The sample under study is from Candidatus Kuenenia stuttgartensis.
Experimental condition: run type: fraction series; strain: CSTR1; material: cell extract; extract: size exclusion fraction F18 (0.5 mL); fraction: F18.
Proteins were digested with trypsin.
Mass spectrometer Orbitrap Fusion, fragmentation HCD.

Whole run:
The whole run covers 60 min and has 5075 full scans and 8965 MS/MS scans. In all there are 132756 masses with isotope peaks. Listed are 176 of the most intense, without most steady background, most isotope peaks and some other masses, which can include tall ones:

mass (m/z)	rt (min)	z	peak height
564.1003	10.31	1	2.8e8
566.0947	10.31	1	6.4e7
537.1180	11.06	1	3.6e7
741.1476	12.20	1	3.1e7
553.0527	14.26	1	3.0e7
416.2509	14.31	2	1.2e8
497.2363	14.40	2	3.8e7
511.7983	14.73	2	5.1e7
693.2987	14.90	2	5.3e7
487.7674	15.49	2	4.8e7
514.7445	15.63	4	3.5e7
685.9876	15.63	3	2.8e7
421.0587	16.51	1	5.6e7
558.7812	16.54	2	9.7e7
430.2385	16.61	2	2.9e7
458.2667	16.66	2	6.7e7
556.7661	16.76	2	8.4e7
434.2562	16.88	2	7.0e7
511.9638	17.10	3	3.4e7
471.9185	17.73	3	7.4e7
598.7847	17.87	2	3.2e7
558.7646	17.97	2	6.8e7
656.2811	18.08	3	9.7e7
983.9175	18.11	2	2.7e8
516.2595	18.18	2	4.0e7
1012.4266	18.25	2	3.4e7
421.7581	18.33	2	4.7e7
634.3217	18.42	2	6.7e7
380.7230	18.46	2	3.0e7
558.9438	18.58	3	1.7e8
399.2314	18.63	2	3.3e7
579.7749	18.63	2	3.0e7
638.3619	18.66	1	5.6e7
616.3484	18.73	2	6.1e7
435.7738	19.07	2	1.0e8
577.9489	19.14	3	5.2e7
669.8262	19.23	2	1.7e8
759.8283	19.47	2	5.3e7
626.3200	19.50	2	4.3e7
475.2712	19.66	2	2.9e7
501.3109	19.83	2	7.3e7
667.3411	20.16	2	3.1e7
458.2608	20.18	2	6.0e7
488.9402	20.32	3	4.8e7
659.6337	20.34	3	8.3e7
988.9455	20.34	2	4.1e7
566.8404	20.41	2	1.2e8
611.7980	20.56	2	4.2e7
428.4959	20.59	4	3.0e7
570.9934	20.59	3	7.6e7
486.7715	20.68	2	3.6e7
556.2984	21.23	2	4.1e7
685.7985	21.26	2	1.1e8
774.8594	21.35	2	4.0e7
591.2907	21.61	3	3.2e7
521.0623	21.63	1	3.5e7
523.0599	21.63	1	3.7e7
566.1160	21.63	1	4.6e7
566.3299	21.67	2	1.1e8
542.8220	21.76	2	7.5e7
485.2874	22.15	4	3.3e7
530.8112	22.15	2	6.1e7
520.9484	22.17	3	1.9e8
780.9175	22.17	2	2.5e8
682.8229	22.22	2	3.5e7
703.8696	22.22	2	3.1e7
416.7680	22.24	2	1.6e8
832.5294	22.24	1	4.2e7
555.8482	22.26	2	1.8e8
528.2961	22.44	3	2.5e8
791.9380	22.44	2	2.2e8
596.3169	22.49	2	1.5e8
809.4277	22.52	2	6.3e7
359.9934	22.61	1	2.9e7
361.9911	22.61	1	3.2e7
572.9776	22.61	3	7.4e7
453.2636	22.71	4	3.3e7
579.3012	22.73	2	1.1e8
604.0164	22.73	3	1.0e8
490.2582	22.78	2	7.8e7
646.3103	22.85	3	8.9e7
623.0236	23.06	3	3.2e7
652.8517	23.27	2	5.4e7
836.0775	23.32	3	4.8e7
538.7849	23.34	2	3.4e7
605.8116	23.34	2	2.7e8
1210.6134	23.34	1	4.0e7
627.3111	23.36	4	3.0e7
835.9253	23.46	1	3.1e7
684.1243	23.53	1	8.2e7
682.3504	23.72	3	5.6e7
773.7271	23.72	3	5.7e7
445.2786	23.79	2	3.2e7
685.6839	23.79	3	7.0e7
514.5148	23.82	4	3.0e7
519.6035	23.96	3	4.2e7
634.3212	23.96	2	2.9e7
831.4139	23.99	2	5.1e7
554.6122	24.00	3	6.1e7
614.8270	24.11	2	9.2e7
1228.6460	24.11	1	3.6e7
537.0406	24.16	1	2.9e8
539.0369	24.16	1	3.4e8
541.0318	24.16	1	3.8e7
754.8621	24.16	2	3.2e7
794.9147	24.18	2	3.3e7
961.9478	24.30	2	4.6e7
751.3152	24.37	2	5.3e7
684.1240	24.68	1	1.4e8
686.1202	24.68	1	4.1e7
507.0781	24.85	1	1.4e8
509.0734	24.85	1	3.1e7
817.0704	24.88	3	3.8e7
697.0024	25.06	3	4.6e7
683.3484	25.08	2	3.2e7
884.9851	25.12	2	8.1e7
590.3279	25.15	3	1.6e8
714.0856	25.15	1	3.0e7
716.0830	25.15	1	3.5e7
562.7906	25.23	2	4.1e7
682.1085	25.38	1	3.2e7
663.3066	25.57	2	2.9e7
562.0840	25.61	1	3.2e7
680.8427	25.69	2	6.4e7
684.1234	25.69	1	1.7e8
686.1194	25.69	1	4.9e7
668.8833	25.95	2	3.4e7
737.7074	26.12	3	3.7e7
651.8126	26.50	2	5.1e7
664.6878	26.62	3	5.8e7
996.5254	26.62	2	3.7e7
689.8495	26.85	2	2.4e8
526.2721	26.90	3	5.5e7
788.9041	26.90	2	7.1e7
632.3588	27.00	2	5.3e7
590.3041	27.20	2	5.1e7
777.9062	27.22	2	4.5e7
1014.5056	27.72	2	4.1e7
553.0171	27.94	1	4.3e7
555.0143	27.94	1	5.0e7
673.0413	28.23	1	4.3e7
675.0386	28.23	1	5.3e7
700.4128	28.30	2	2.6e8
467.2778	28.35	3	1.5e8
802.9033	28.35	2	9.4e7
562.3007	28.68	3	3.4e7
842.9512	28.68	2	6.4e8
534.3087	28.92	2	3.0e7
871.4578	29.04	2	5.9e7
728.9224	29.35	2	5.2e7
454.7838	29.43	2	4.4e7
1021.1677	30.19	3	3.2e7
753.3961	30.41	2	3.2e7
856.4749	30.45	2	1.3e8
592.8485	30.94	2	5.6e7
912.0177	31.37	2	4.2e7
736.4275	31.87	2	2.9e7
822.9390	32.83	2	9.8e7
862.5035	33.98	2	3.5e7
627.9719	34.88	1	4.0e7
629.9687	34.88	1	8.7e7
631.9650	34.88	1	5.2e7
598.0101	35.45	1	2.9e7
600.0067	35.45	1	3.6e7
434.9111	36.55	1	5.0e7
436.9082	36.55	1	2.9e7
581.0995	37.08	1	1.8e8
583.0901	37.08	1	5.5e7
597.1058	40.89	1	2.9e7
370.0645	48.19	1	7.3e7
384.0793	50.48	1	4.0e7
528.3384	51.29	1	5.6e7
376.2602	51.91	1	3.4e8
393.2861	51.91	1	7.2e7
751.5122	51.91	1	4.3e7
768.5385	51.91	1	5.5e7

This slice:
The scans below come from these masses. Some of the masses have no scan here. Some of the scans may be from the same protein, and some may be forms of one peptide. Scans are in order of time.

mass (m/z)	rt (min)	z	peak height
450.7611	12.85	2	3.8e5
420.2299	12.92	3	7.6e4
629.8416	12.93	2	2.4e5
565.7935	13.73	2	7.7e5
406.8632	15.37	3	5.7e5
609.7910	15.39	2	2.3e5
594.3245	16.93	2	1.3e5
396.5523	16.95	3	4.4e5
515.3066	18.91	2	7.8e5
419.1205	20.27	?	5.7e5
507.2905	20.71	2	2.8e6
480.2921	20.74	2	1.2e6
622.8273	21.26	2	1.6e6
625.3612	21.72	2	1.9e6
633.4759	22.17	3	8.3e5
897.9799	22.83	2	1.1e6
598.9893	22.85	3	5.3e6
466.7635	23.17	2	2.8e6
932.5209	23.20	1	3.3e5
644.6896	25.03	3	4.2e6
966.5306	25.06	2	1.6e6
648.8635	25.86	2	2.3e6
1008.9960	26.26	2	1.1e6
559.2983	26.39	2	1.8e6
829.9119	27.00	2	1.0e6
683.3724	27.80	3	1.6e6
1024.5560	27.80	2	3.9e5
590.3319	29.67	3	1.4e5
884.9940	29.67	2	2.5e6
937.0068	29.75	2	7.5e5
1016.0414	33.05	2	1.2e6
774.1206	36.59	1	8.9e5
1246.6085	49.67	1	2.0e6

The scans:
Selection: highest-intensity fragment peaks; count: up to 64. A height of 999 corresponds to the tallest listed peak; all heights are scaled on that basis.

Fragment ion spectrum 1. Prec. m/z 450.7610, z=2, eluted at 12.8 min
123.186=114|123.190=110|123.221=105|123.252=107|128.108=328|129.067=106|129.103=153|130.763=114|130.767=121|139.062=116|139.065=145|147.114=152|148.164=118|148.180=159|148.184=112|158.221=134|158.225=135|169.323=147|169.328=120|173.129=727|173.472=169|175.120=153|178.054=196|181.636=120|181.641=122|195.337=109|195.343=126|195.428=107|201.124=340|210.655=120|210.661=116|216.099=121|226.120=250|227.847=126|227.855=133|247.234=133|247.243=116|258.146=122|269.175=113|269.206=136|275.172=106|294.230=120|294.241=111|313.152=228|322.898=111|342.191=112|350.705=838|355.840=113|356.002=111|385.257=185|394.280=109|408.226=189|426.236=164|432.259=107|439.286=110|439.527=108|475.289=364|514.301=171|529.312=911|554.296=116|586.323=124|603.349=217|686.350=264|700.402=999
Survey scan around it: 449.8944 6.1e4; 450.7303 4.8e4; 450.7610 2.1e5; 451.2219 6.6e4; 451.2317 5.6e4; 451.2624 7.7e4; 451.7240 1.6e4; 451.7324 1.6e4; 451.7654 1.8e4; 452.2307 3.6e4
Peak assignments:
147.11,y1
275.17,y2
475.29,y4
603.35,y5
700.40,y6
350.71,y6++
201.12,b2
426.24,b4
129.10,y1-H2O
258.15,y2-NH3
586.32,y5-NH3
342.19,y6-NH3++
408.23,b4-H2O
173.13,a2
313.15,int PQS
554.30,int PQSIQ
Peptide candidates:
1. VTPQSIQK [98%]
Protein: Putative mitochondrial processing peptidase (KsCSTR_31440, Q1Q4Y9, Kuenenia stuttgartiensis)

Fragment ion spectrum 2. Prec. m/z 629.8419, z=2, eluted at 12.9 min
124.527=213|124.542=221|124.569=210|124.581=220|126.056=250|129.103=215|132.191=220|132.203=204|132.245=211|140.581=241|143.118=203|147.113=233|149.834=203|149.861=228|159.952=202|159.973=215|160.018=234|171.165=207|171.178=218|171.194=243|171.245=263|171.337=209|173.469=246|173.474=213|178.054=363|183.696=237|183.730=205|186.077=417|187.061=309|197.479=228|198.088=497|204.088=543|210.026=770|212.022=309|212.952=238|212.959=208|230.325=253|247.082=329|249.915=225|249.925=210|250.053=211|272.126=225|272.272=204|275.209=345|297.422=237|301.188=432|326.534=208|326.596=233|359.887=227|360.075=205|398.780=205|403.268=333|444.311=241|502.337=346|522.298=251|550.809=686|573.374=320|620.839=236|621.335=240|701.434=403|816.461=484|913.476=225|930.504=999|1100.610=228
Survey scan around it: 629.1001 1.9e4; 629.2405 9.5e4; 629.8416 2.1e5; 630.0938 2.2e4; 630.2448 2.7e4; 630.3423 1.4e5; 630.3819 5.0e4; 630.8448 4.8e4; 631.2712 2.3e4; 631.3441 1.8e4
Peak assignments:
147.11,y1
275.21,y2
403.27,y3
502.34,y4
573.37,y5
701.43,y6
816.46,y7
930.50,y8
522.30,y9++
1100.61,y10
550.81,y10++
129.10,y1-H2O
913.48,y8-NH3
198.09,b3-H2O
620.84,prec-H2O++
621.34,prec-NH3++
Peptide candidates:
1. GTGLNDQAVQKK [99%]
Protein: Nicotinate-nucleotide--dimethylbenzimidazole phosphoribosyltransferase (cobT, A0A6G7GN14, Kuenenia stuttgartiensis)

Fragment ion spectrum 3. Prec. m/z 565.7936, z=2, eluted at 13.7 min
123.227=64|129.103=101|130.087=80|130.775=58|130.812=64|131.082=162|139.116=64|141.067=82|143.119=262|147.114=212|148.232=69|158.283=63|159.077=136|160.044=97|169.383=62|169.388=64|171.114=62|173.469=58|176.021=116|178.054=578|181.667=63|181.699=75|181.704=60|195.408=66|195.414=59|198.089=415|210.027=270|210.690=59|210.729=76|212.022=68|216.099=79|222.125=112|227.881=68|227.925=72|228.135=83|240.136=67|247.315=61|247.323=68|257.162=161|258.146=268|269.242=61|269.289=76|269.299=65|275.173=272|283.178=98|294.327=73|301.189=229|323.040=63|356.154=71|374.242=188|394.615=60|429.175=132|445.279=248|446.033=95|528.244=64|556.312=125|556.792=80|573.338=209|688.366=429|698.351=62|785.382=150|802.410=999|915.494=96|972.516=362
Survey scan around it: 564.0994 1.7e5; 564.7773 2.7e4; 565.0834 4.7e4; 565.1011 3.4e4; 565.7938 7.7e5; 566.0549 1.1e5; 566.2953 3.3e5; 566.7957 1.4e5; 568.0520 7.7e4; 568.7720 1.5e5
Relative to scan 2, the neutral mass is about 128.10 Da lighter. Shared peaks include scan 2's y1. Shifted by that mass: scan 2's y3 to 275.17 (y2 here), y4 to 374.24 (y3 here), y5 to 445.28 (y4 here), y6 to 573.34 (y5 here), y7 to 688.37 (y6 here).
Peak assignments:
147.11,y1
275.17,y2
374.24,y3
445.28,y4
573.34,y5
688.37,y6
802.41,y7
915.49,y8
972.52,y9
159.08,b2
216.10,b3
129.10,y1-H2O
130.09,y1-NH3
257.16,y2-H2O
258.15,y2-NH3
556.31,y5-NH3
785.38,y7-NH3
141.07,b2-H2O
198.09,b3-H2O
131.08,a2
556.79,prec-H2O++
143.12,int GL-CO
171.11,int GL
228.14,int LN
429.18,int NDQA
Peptide candidates:
1. GTGLNDQAVQK [99%]
Protein: Nicotinate-nucleotide--dimethylbenzimidazole phosphoribosyltransferase (cobT, A0A6G7GN14, Kuenenia stuttgartiensis)

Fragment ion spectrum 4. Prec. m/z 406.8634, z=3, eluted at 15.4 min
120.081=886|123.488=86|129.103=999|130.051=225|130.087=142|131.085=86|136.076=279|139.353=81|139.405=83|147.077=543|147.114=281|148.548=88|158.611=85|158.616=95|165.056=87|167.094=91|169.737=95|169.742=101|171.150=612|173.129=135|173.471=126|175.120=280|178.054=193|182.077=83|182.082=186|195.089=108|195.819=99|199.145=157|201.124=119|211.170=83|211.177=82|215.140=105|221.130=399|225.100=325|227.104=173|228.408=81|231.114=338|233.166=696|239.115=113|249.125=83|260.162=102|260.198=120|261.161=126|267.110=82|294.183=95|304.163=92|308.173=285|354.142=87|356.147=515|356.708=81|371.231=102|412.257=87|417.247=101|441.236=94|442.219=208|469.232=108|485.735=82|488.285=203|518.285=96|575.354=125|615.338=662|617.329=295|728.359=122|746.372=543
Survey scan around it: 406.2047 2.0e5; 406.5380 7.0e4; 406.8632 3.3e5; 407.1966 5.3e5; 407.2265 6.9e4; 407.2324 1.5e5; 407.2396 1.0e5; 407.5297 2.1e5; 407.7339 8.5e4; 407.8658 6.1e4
Peak assignments:
175.12,y1
304.16,y2
417.25,y3
488.29,y4
617.33,y5
746.37,y6
442.22,y7++
485.74,y8++
249.13,b2
728.36,y6-H2O
231.11,b2-H2O
221.13,a2
354.14,int SHE
120.08,imm. F
Peptide candidates:
1. TFSHEEAIER [99%]
Protein: Uncharacterized protein (KsCSTR_28710, A0A2C9CJV6, Kuenenia stuttgartiensis)

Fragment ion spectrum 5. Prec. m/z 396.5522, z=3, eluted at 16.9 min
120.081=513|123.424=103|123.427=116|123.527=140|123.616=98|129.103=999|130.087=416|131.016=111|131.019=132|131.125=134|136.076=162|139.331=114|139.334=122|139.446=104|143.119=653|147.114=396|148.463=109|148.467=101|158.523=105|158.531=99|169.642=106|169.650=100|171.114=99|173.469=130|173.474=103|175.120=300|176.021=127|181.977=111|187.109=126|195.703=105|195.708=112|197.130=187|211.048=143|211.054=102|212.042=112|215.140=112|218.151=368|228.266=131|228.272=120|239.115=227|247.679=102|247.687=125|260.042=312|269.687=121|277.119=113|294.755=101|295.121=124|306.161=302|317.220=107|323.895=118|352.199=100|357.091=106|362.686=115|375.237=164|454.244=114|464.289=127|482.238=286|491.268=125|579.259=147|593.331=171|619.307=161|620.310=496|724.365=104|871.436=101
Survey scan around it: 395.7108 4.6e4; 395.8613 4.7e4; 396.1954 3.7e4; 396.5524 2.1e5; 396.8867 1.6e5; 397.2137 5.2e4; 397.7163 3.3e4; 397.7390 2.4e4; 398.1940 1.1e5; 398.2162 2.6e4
Peak assignments:
147.11,y1
218.15,y2
317.22,y3
464.29,y4
593.33,y5
482.24,b4
724.37,b6
362.69,b6++
871.44,b7
129.10,y1-H2O
130.09,y1-NH3
454.24,a4
352.20,int THI
120.08,imm. F
Peptide candidates:
1. DKTHIEFVAK [99%]
Protein: Putative undeca heme containing cytochrome c protein (torC, Q1Q0V4, Kuenenia stuttgartiensis)

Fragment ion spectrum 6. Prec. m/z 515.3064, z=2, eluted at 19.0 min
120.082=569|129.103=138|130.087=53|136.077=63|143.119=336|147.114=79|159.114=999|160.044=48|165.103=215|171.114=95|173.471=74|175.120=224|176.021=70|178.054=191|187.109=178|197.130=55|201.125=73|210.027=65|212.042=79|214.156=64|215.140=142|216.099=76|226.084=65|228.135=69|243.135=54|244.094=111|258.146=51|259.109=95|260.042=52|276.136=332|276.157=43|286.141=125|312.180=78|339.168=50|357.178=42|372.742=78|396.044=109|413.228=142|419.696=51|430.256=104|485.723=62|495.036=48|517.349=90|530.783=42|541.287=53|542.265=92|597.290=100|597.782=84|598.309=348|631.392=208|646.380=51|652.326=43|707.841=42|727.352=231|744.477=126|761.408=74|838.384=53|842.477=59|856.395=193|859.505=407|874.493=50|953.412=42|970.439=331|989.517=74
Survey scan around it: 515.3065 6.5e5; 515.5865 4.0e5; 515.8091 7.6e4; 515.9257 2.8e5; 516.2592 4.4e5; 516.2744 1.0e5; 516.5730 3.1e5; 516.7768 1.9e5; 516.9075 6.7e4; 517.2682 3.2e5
Peak assignments:
175.12,y1
517.35,y4
631.39,y5
744.48,y6
372.74,y6++
859.51,y7
430.26,y7++
171.11,b2
286.14,b3
842.48,y7-NH3
597.29,b6-NH3
143.12,a2
258.15,a3
Peptide candidates:
1. GIDLNTLKR [99%]
Protein: Putative phytoene dehydrogenase (Phytoene desaturase) (ctrI, Q1Q2X2, Kuenenia stuttgartiensis)
Probably co-isolated: SVFQLNEEGQTHR [z=3] - b2 187.11, y2 312.18, y3 413.23, y4 541.29, y5 598.31, y6 727.35, y7 856.40, y8 970.44

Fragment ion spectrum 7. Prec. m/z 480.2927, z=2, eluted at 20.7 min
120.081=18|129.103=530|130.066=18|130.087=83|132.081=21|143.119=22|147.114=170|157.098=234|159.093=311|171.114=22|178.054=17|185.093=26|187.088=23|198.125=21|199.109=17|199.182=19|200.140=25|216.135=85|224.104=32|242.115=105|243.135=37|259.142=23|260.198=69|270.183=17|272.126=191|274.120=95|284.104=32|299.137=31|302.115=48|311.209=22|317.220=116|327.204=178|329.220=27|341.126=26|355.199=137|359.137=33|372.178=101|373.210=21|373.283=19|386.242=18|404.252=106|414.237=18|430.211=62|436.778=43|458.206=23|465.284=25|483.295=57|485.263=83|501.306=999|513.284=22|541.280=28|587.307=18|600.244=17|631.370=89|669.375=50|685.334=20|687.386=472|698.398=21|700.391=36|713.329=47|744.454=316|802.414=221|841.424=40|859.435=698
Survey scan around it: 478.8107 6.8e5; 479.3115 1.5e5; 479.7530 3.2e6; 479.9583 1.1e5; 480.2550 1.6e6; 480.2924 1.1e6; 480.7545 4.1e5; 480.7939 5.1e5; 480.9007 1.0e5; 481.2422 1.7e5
Peak assignments:
147.11,y1
260.20,y2
373.28,y3
631.37,y5
744.45,y6
436.78,y7++
216.14,b2
329.22,b3
587.31,b5
700.39,b6
129.10,y1-H2O
130.09,y1-NH3
198.13,b2-H2O
199.11,b2-NH3
311.21,b3-H2O
Peptide candidates:
1. SKLEELIK [99%]
Protein: Uncharacterized protein (KsCSTR_28710, A0A2C9CJV6, Kuenenia stuttgartiensis)
Probably co-isolated: VGDWPSGIK [z=2] - b2 157.10, b3 272.13, y3 317.22, y4 404.25, b4 458.21, y5 501.31, y6 687.39, y7 802.41, y8 859.44

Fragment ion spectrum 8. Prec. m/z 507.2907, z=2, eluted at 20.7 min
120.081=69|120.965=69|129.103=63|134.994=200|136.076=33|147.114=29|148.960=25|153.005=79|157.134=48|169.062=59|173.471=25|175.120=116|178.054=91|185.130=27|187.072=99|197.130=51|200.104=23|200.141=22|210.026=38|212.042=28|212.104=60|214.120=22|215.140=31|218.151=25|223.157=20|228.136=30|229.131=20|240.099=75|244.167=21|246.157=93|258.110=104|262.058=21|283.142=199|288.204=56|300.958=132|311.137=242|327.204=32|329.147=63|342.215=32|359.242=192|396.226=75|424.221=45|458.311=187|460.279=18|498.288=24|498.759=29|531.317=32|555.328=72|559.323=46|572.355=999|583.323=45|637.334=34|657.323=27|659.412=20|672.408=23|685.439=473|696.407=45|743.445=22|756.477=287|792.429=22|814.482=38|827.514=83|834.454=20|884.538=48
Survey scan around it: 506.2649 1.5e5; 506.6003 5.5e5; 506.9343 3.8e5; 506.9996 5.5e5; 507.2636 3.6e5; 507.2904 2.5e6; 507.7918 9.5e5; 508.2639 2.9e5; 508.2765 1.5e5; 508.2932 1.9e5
Peak assignments:
175.12,y1
246.16,y2
359.24,y3
458.31,y4
572.36,y5
685.44,y6
756.48,y7
827.51,y8
884.54,y9
187.07,b2
258.11,b3
329.15,b4
229.13,y2-NH3
342.22,y3-NH3
555.33,y5-NH3
169.06,b2-H2O
240.10,b3-H2O
311.14,b4-H2O
424.22,b5-H2O
637.33,b7-H2O
498.29,prec-H2O++
157.13,int AI-CO
185.13,int AI
200.10,int GAA
200.14,int IN-CO
214.12,int NV
228.14,int IN
327.20,int INV
Peptide candidates:
1. EGAAINVLAR [99%]
Protein: Nicotinate-nucleotide--dimethylbenzimidazole phosphoribosyltransferase (cobT, A0A6G7GN14, Kuenenia stuttgartiensis)

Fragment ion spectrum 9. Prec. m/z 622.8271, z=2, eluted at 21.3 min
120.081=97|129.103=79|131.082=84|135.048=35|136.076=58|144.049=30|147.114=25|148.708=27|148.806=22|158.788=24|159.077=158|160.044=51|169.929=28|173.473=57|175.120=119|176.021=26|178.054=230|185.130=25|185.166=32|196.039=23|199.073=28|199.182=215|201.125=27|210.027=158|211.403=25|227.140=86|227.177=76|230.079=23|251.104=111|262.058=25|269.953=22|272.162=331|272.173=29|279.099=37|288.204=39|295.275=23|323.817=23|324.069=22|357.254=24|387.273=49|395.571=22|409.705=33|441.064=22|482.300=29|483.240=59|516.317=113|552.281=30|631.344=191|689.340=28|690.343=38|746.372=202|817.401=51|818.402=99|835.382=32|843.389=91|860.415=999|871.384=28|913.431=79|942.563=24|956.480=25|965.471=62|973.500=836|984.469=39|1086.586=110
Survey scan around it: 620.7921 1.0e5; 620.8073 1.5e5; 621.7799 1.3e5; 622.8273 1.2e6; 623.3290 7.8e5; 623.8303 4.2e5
Peak assignments:
175.12,y1
288.20,y2
387.27,y3
516.32,y4
631.34,y5
746.37,y6
860.42,y7
973.50,y8
1086.59,y9
159.08,b2
272.16,b3
843.39,y7-NH3
956.48,y8-NH3
131.08,a2
185.13,int AI
199.18,int II-CO
227.18,int II
230.08,int ND
Peptide candidates:
1. SAIINDDEVIR [99%]
Protein: Dihydroxy-acid dehydratase (IlvD, Q1Q7H4, Kuenenia stuttgartiensis)

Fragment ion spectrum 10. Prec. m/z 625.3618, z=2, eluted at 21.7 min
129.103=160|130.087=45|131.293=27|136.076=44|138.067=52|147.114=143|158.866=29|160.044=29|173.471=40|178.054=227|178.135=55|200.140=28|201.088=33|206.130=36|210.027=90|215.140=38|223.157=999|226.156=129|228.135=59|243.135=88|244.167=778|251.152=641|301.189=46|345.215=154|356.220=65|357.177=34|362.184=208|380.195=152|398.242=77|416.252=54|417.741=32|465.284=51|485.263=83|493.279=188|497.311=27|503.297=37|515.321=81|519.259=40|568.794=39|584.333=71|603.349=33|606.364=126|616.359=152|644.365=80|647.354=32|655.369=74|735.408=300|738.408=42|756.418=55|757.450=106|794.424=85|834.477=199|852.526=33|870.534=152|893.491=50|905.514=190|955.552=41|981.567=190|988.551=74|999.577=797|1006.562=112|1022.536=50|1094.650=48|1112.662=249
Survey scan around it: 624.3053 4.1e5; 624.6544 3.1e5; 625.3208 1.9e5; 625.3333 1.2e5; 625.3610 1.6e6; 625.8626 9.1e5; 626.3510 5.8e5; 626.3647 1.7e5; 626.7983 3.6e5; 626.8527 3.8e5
Peak assignments:
147.11,y1
244.17,y2
345.22,y3
416.25,y4
515.32,y5
644.37,y6
757.45,y7
870.53,y8
999.58,y9
1112.66,y10
251.15,b2
380.20,b3
493.28,b4
606.36,b5
735.41,b6
834.48,b7
417.74,b7++
905.51,b8
1006.56,b9
129.10,y1-H2O
130.09,y1-NH3
226.16,y2-H2O
398.24,y4-H2O
497.31,y5-H2O
852.53,y8-H2O
981.57,y9-H2O
1094.65,y10-H2O
362.18,b3-H2O
988.55,b9-H2O
223.16,a2
465.28,a4
616.36,prec-H2O++
215.14,int IE-CO
243.14,int IE
356.22,int IEI
485.26,int EIIE
Peptide candidates:
1. HIEIIEVATPK [99%]
Protein: Putative phytoene dehydrogenase (Phytoene desaturase) (ctrI, Q1Q2X2, Kuenenia stuttgartiensis)

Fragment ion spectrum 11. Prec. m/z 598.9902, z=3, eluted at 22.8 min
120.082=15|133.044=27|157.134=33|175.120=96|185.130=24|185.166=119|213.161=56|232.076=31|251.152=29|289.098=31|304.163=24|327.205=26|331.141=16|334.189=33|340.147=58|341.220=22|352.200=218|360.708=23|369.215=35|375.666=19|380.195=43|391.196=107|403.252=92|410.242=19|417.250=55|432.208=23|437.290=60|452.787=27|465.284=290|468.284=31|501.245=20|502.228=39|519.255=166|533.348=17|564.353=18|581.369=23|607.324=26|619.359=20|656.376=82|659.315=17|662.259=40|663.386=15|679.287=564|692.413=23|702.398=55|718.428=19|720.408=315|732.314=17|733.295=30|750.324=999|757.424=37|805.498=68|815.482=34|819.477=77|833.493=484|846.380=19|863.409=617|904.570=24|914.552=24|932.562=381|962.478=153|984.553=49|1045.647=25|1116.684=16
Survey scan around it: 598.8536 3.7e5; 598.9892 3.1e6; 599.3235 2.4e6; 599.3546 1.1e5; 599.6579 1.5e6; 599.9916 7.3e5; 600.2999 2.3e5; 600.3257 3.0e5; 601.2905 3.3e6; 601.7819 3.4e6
Peak assignments:
175.12,y1
304.16,y2
391.20,y3
519.26,y4
679.29,y5
340.15,y5++
750.32,y6
375.67,y6++
863.41,y7
432.21,y7++
962.48,y8
352.20,b3
465.28,b4
663.39,b6
720.41,b7
360.71,b7++
833.49,b8
417.25,b8++
932.56,b9
1045.65,b10
1116.68,b11
501.25,y4-H2O
502.23,y4-NH3
662.26,y5-NH3
331.14,y5-H2O++
732.31,y6-H2O
733.30,y6-NH3
846.38,y7-NH3
334.19,b3-H2O
702.40,b7-H2O
815.48,b8-H2O
914.55,b9-H2O
437.29,a4
692.41,a7
805.50,a8
904.57,a9
157.13,int IA-CO
185.13,int IA
185.17,int IV-CO
213.16,int IV
232.08,int AC[Carbamidomethyl]
251.15,int HL
289.10,int C[Carbamidomethyl]Q
369.22,int LPTG
468.28,int PTGIV
581.37,int PTGIVI
133.04,imm. C(cam)
Peptide candidates:
1. ITHLPTGIVIAC[Carbamidomethyl]QSER [99%]
Protein: Peptide chain release factor 2 (rf-2, Q1PZC4, Kuenenia stuttgartiensis)

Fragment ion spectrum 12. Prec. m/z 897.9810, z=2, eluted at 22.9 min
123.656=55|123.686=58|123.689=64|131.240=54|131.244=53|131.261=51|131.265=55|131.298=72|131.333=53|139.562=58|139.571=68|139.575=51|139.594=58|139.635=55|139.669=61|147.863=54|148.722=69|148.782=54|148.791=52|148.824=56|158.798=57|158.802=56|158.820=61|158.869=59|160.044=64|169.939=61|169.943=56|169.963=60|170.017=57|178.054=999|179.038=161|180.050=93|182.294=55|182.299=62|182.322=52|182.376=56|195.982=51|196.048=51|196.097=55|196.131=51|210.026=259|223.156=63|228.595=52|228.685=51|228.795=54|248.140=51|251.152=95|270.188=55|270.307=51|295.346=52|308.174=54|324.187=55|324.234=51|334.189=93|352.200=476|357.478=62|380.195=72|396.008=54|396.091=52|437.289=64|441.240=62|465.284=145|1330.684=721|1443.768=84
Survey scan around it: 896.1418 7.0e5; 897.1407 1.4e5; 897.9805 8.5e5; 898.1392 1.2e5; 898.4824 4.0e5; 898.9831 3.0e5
Peak assignments:
1330.68,y12
1443.77,y13
352.20,b3
465.28,b4
334.19,b3-H2O
437.29,a4
Peptide candidates:
1. ITHLPTGIVIAC[Carbamidomethyl]QSER [60%]
Protein: Peptide chain release factor 2 (rf-2, Q1PZC4, Kuenenia stuttgartiensis), if the peptide is right

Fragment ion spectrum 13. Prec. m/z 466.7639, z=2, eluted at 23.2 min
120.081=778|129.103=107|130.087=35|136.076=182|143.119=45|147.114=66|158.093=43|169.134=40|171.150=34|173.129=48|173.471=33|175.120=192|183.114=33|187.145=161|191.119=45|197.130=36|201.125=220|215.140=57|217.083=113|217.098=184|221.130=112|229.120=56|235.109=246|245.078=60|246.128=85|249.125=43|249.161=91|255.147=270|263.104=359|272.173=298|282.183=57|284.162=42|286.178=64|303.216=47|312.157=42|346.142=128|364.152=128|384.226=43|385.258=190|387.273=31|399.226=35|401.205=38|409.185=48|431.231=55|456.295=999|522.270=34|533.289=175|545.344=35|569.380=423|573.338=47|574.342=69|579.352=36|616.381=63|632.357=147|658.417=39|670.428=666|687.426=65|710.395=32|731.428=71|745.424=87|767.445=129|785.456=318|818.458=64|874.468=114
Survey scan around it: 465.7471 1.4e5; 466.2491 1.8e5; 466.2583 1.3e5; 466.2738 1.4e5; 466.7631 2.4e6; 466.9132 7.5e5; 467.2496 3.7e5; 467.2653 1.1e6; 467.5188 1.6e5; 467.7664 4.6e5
Peak assignments:
175.12,y1
272.17,y2
385.26,y3
456.30,y4
569.38,y5
670.43,y6
785.46,y7
263.10,b2
364.15,b3
158.09,y1-NH3
255.15,y2-NH3
767.45,y7-H2O
384.23,y7-H2O++
346.14,b3-H2O
235.11,a2
187.15,int TL-CO
197.13,int TL-H2O
215.14,int TL
217.08,int DT
282.18,int AIP
286.18,int TLA
401.21,int DTLA
120.08,imm. F
Peptide candidates:
1. FDTLAIPR [99%]
Protein: Nicotinate-nucleotide--dimethylbenzimidazole phosphoribosyltransferase (cobT, A0A6G7GN14, Kuenenia stuttgartiensis)

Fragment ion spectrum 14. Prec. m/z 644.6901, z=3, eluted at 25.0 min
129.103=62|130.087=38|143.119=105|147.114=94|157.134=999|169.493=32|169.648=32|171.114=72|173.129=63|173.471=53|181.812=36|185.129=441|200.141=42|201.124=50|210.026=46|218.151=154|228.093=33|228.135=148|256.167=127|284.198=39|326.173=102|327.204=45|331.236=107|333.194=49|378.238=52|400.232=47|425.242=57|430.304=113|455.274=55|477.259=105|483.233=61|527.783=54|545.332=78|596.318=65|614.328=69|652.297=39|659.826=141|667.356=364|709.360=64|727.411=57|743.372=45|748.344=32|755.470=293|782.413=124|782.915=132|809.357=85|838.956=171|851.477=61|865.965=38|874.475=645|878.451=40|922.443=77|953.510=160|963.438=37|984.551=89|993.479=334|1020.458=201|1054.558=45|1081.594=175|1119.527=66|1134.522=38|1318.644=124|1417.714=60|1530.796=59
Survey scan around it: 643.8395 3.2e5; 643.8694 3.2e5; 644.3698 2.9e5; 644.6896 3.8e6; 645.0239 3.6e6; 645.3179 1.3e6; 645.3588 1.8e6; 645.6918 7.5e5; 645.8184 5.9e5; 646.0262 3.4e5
Peak assignments:
147.11,y1
218.15,y2
331.24,y3
430.30,y4
545.33,y5
755.47,y7
378.24,y7++
1081.59,y10
782.41,y14++
838.96,y15++
874.48,y16++
185.13,b2
256.17,b3
851.48,b8
129.10,y1-H2O
130.09,y1-NH3
200.14,y2-H2O
201.12,y2-NH3
865.97,y16-NH3++
743.37,b14-NH3++
157.13,a2
228.14,int IN
284.20,int VLA
326.17,int DPI
425.24,int PIDV
455.27,int AINR
483.23,int NRPD
652.30,int PNDPID
782.92,y14++ isotope
Peptide candidates:
1. AIAINRPDPNDPIDVLAK [99%]
Protein: Nicotinate-nucleotide--dimethylbenzimidazole phosphoribosyltransferase (cobT, A0A6G7GN14, Kuenenia stuttgartiensis)

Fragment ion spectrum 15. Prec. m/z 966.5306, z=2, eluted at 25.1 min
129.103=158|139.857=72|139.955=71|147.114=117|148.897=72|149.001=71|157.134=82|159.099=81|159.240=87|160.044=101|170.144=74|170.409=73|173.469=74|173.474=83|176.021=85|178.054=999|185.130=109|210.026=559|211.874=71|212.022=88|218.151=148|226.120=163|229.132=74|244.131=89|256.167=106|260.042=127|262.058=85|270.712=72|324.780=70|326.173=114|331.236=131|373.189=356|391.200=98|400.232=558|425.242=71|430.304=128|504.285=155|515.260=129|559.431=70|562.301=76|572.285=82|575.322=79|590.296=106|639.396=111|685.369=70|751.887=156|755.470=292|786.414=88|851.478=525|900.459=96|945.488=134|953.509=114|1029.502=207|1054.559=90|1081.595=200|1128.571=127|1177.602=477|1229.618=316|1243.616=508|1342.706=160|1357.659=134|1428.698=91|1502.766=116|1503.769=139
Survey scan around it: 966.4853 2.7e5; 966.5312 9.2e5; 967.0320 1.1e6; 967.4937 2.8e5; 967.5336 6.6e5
Same neutral mass as scan 14, at another charge and at about the same time. The peaks in common include that scan's b3, b8, y1, y2, y3, y4, y7 and y10.
Peak assignments:
147.11,y1
218.15,y2
331.24,y3
430.30,y4
755.47,y7
1081.60,y10
185.13,b2
256.17,b3
639.40,b6
851.48,b8
1177.60,b11
1502.77,b14
751.89,b14++
129.10,y1-H2O
590.30,y11-NH3++
685.37,b13-H2O++
157.13,a2
326.17,int DPI
425.24,int PIDV
1503.77,b14 isotope
Peptide candidates:
1. AIAINRPDPNDPIDVLAK [99%]
Protein: Nicotinate-nucleotide--dimethylbenzimidazole phosphoribosyltransferase (cobT, A0A6G7GN14, Kuenenia stuttgartiensis)
Probably co-isolated: ALGGAGYITVENTAVDPAGR [z=2] - y4 400.23, y5 515.26, y8 786.41, y9 900.46, y10 1029.50, y11 1128.57, y12 1229.62, y13 1342.71

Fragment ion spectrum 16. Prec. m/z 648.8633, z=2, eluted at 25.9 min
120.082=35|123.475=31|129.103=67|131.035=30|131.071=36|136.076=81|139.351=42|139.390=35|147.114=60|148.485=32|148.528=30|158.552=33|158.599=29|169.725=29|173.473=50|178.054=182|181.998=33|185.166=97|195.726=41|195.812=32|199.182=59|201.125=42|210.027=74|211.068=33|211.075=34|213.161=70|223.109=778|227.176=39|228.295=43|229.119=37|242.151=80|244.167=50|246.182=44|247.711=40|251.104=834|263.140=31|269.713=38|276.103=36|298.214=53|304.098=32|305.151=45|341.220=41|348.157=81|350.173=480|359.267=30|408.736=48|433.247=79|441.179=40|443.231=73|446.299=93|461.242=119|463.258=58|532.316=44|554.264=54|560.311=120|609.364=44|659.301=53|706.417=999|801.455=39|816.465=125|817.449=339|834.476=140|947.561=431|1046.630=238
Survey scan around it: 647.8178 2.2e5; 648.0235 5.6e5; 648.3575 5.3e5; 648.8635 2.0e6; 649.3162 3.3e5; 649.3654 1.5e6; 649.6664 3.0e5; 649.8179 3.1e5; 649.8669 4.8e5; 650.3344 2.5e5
Peak assignments:
147.11,y1
246.18,y2
359.27,y3
446.30,y4
609.36,y5
706.42,y6
834.48,y7
947.56,y8
1046.63,y9
251.10,b2
350.17,b3
463.26,b4
129.10,y1-H2O
816.47,y7-H2O
817.45,y7-NH3
408.74,y7-H2O++
223.11,a2
185.17,int VL-CO
201.13,int SL
213.16,int VL
242.15,int LQ
263.14,int YV
341.22,int VLQ
348.16,int PYS
461.24,int PYSL
560.31,int PYSLV
136.08,imm. Y
Peptide candidates:
1. SYVLQPYSLVK [99%]
Protein: Peptide chain release factor 2 (rf-2, Q1PZC4, Kuenenia stuttgartiensis)

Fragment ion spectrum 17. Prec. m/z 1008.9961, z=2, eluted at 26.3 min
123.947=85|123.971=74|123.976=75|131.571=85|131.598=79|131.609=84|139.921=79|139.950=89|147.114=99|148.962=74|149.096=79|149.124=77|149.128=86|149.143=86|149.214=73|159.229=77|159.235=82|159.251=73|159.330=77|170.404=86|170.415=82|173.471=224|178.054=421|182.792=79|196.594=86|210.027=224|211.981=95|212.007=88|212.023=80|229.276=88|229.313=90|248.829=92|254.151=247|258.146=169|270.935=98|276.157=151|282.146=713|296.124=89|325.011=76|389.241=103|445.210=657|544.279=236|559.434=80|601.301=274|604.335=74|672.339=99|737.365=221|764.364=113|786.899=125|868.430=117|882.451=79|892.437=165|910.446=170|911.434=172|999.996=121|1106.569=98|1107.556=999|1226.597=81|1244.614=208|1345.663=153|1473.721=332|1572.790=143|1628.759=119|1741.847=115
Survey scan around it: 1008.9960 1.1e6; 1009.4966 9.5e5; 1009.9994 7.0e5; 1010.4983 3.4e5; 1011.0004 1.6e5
Peak assignments: none made
Peptide candidates: no peptide assigned

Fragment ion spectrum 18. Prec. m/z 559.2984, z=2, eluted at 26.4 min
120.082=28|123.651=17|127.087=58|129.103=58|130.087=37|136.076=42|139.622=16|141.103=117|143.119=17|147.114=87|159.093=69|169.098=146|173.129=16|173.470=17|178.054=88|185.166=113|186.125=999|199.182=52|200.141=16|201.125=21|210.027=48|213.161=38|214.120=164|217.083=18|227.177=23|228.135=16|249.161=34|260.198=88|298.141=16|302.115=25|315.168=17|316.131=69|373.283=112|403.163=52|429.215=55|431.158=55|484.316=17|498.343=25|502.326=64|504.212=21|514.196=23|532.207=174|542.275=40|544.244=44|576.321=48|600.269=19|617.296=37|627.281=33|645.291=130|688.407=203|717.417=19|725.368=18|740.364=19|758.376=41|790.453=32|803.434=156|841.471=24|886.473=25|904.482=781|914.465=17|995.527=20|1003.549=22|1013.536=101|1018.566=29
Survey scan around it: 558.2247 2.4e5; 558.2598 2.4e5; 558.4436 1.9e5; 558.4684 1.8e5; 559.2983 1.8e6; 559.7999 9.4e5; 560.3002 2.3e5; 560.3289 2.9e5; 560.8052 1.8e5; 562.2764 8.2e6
Peak assignments:
147.11,y1
260.20,y2
373.28,y3
502.33,y4
688.41,y5
803.43,y6
904.48,y7
1003.55,y8
214.12,b2
315.17,b3
129.10,y1-H2O
130.09,y1-NH3
484.32,y4-H2O
886.47,y7-H2O
298.14,b3-NH3
186.13,a2
173.13,int VT-CO
199.18,int LL-CO
201.13,int VT
217.08,int TD
227.18,int LL
302.12,int DW
316.13,int WE
403.16,int TDW
429.22,int WEL
431.16,int DWE
532.21,int TDWE
544.24,int DWEL
159.09,imm. W
Peptide candidates:
1. NVTDWELLK [99%]
Protein: Putative phytoene dehydrogenase (Phytoene desaturase) (ctrI, Q1Q2X2, Kuenenia stuttgartiensis)

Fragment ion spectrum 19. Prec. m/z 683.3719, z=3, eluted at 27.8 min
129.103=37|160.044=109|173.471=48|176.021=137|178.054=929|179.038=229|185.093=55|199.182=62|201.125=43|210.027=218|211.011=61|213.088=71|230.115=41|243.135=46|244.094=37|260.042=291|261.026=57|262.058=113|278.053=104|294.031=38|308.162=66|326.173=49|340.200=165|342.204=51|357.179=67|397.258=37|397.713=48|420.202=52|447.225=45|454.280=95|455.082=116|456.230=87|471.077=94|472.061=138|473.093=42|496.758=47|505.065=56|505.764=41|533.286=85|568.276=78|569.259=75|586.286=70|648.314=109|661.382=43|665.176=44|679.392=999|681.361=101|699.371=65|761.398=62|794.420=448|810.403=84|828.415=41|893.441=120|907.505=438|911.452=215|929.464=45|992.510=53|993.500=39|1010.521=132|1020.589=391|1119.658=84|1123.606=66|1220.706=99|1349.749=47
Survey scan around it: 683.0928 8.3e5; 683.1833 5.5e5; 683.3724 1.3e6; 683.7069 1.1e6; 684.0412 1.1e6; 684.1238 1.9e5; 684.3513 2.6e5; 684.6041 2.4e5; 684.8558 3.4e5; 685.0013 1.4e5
Peak assignments:
397.26,y3
454.28,y4
679.39,y6
340.20,y6++
794.42,y7
397.71,y7++
907.51,y8
1020.59,y9
1119.66,y10
1220.71,y11
1349.75,y12
230.12,b2
586.29,b5
699.37,b6
828.42,b7
929.46,b8
129.10,y1-H2O
213.09,b2-NH3
326.17,b3-NH3
568.28,b5-H2O
569.26,b5-NH3
681.36,b6-H2O
810.40,b7-H2O
911.45,b8-H2O
1010.52,b9-H2O
1123.61,b10-H2O
201.13,int TV
243.14,int IE
244.09,int EN
342.20,int LID
357.18,int IEN
420.20,int PQGH
533.29,int PQGHI
Peptide candidates:
1. QTIENIETVLIDPQGHIK [99%]
Protein: Nicotinate-nucleotide--dimethylbenzimidazole phosphoribosyltransferase (cobT, A0A6G7GN14, Kuenenia stuttgartiensis)

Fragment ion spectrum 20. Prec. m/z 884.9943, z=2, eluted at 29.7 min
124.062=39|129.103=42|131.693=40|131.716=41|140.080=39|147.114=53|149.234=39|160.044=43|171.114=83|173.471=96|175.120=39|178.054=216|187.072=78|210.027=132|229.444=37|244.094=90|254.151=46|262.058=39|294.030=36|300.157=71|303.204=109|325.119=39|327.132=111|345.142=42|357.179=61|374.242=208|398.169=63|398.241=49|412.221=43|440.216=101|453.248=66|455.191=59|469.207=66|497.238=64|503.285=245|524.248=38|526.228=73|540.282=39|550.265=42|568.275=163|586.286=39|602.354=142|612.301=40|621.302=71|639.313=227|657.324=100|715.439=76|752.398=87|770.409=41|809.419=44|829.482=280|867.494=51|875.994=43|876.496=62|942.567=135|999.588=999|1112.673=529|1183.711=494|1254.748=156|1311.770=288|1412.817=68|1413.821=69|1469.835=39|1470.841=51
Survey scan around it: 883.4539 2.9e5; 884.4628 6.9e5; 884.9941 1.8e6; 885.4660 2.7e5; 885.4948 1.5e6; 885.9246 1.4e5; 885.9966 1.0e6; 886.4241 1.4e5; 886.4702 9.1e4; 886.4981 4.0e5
Peak assignments:
147.11,y1
303.20,y3
374.24,y4
503.29,y5
602.35,y6
715.44,y7
829.48,y8
942.57,y9
999.59,y10
1112.67,y11
1183.71,y12
1254.75,y13
1311.77,y14
1412.82,y15
1469.84,y16
171.11,b2
300.16,b3
357.18,b4
586.29,b7
657.32,b8
770.41,b9
129.10,y1-H2O
440.22,b5-H2O
497.24,b6-H2O
568.28,b7-H2O
639.31,b8-H2O
752.40,b9-H2O
809.42,b10-H2O
875.99,prec-H2O++
187.07,int GE
244.09,int GEG
345.14,int GEGT
398.24,int LGIN
876.50,prec-H2O++ isotope
1413.82,y15 isotope
1470.84,y16 isotope
Peptide candidates:
1. LGEGTGAALGINLVEAGVK [99%]
Protein: Nicotinate-nucleotide--dimethylbenzimidazole phosphoribosyltransferase (cobT, A0A6G7GN14, Kuenenia stuttgartiensis)

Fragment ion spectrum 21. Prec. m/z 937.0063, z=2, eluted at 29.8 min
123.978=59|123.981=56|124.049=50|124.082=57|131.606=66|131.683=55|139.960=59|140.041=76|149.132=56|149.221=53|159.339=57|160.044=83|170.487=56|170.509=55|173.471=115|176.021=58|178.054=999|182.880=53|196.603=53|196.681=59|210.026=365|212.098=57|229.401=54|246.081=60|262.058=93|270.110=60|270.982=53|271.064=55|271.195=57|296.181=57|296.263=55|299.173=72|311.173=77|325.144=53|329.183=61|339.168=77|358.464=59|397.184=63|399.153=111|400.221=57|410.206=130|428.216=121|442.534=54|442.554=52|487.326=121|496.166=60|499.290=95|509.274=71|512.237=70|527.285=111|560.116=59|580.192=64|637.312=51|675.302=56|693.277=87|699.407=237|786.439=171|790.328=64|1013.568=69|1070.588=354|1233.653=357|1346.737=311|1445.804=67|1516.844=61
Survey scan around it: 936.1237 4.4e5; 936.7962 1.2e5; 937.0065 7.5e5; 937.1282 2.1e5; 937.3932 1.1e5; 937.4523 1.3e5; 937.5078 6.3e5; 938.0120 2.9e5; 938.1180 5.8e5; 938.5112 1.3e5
Peak assignments:
487.33,y5
699.41,y7
786.44,y8
1013.57,y10
1070.59,y11
1233.65,y12
1346.74,y13
1445.80,y14
1516.84,y15
428.22,b5
527.29,b6
339.17,b4-H2O
410.21,b5-H2O
509.27,b6-H2O
400.22,a5
499.29,a6
270.11,int PDG
299.17,int GGIA
Peptide candidates:
1. EGGIAVLYGNLSPDGAVIK [99%]
Protein: Dihydroxy-acid dehydratase (IlvD, Q1Q7H4, Kuenenia stuttgartiensis)

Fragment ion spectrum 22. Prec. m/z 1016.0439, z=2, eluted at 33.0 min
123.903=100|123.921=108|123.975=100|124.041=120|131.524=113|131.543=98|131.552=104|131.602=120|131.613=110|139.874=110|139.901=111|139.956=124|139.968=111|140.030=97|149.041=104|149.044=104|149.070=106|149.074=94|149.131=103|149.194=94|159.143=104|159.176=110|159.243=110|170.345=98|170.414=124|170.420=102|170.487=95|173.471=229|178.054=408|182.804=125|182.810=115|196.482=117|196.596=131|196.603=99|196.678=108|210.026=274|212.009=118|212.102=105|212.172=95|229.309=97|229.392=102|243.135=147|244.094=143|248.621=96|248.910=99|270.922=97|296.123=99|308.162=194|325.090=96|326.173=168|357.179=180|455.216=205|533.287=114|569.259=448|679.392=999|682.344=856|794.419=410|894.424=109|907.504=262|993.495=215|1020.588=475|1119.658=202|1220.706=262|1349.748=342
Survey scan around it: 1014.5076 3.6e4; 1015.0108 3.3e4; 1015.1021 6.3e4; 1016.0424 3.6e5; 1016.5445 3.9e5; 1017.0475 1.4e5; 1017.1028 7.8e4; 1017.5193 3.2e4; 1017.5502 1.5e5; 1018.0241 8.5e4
Compared with scan 19, this peptide measures about 17.02 Da lighter. Recurring here: scan 19's y6, y7, y8, y9, y10, y11 and y12. Shifted by that mass: scan 19's b5 to 569.26, b6 to 682.34.
Peak assignments:
679.39,y6
794.42,y7
907.50,y8
1020.59,y9
1119.66,y10
1220.71,y11
1349.75,y12
326.17,b3
455.22,b4
569.26,b5
682.34,b6
308.16,b3-H2O
894.42,b8-H2O
993.50,b9-H2O
243.14,int IE
244.09,int EN
357.18,int IEN
533.29,int PQGHI
Peptide candidates:
1. [Gln->pyro-Glu]-QTIENIETVLIDPQGHIK [99%]
Protein: Nicotinate-nucleotide--dimethylbenzimidazole phosphoribosyltransferase (cobT, A0A6G7GN14, Kuenenia stuttgartiensis)

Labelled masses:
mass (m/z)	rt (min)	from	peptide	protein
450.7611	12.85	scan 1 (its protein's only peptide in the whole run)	VTPQSIQK	Putative mitochondrial processing peptidase (Q1Q4Y9) (rests on one peptide)
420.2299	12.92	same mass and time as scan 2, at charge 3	GTGLNDQAVQKK	cobT
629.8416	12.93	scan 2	GTGLNDQAVQKK	cobT
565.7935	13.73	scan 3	GTGLNDQAVQK	cobT
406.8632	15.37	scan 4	TFSHEEAIER	Uncharacterized protein (A0A2C9CJV6)
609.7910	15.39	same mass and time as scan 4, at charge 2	TFSHEEAIER	Uncharacterized protein (A0A2C9CJV6)
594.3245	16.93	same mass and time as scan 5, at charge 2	DKTHIEFVAK	torC
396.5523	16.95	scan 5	DKTHIEFVAK	torC
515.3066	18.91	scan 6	GIDLNTLKR	ctrI
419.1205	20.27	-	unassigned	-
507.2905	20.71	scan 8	EGAAINVLAR	cobT
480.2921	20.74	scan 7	SKLEELIK	Uncharacterized protein (A0A2C9CJV6)
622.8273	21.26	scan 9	SAIINDDEVIR	IlvD
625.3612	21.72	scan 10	HIEIIEVATPK	ctrI
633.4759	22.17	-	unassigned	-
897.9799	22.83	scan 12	ITHLPTGIVIAC[Carbamidomethyl]QSER (uncertain)	rf-2, if the peptide is right
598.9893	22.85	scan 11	ITHLPTGIVIAC[Carbamidomethyl]QSER	rf-2
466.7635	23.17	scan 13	FDTLAIPR	cobT
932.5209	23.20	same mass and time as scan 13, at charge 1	FDTLAIPR	cobT
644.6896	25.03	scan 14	AIAINRPDPNDPIDVLAK	cobT
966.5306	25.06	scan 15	AIAINRPDPNDPIDVLAK	cobT
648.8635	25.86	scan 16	SYVLQPYSLVK	rf-2
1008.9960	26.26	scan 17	unassigned	-
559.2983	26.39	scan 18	NVTDWELLK	ctrI
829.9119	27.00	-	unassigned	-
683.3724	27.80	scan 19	QTIENIETVLIDPQGHIK	cobT
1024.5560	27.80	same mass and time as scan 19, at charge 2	QTIENIETVLIDPQGHIK	cobT
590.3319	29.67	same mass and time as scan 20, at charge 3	LGEGTGAALGINLVEAGVK	cobT
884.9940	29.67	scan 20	LGEGTGAALGINLVEAGVK	cobT
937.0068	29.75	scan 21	EGGIAVLYGNLSPDGAVIK	IlvD
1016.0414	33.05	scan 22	[Gln->pyro-Glu]-QTIENIETVLIDPQGHIK	cobT
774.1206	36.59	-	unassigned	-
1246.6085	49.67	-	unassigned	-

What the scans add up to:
- Scans 2, 3, 8, 13, 14, 15, 19, 20 and 22: 7 peptides of Nicotinate-nucleotide--dimethylbenzimidazole phosphoribosyltransferase (cobT, A0A6G7GN14, Kuenenia stuttgartiensis). These scans cover residues 13-30, 33-40, 101-110, 210-221, 228-245 and 323-341 of its 359 residues.
- Scans 4 and 7: 2 peptides of Uncharacterized protein (KsCSTR_28710, A0A2C9CJV6, Kuenenia stuttgartiensis). These scans cover residues 6-13 and 46-55 of its 62 residues.
- Scans 6, 10 and 18: 3 peptides of Putative phytoene dehydrogenase (Phytoene desaturase) (ctrI, Q1Q2X2, Kuenenia stuttgartiensis). These scans cover residues 323-331, 381-389 and 410-420 of its 489 residues.
- Scans 9 and 21: 2 peptides of Dihydroxy-acid dehydratase (IlvD, Q1Q7H4, Kuenenia stuttgartiensis). These scans cover residues 351-361 and 370-388 of its 554 residues.
- Scans 11 and 16: 2 peptides of Peptide chain release factor 2 (rf-2, Q1PZC4, Kuenenia stuttgartiensis). These scans cover residues 196-211 and 258-268 of its 316 residues. Scan 12 may belong here too.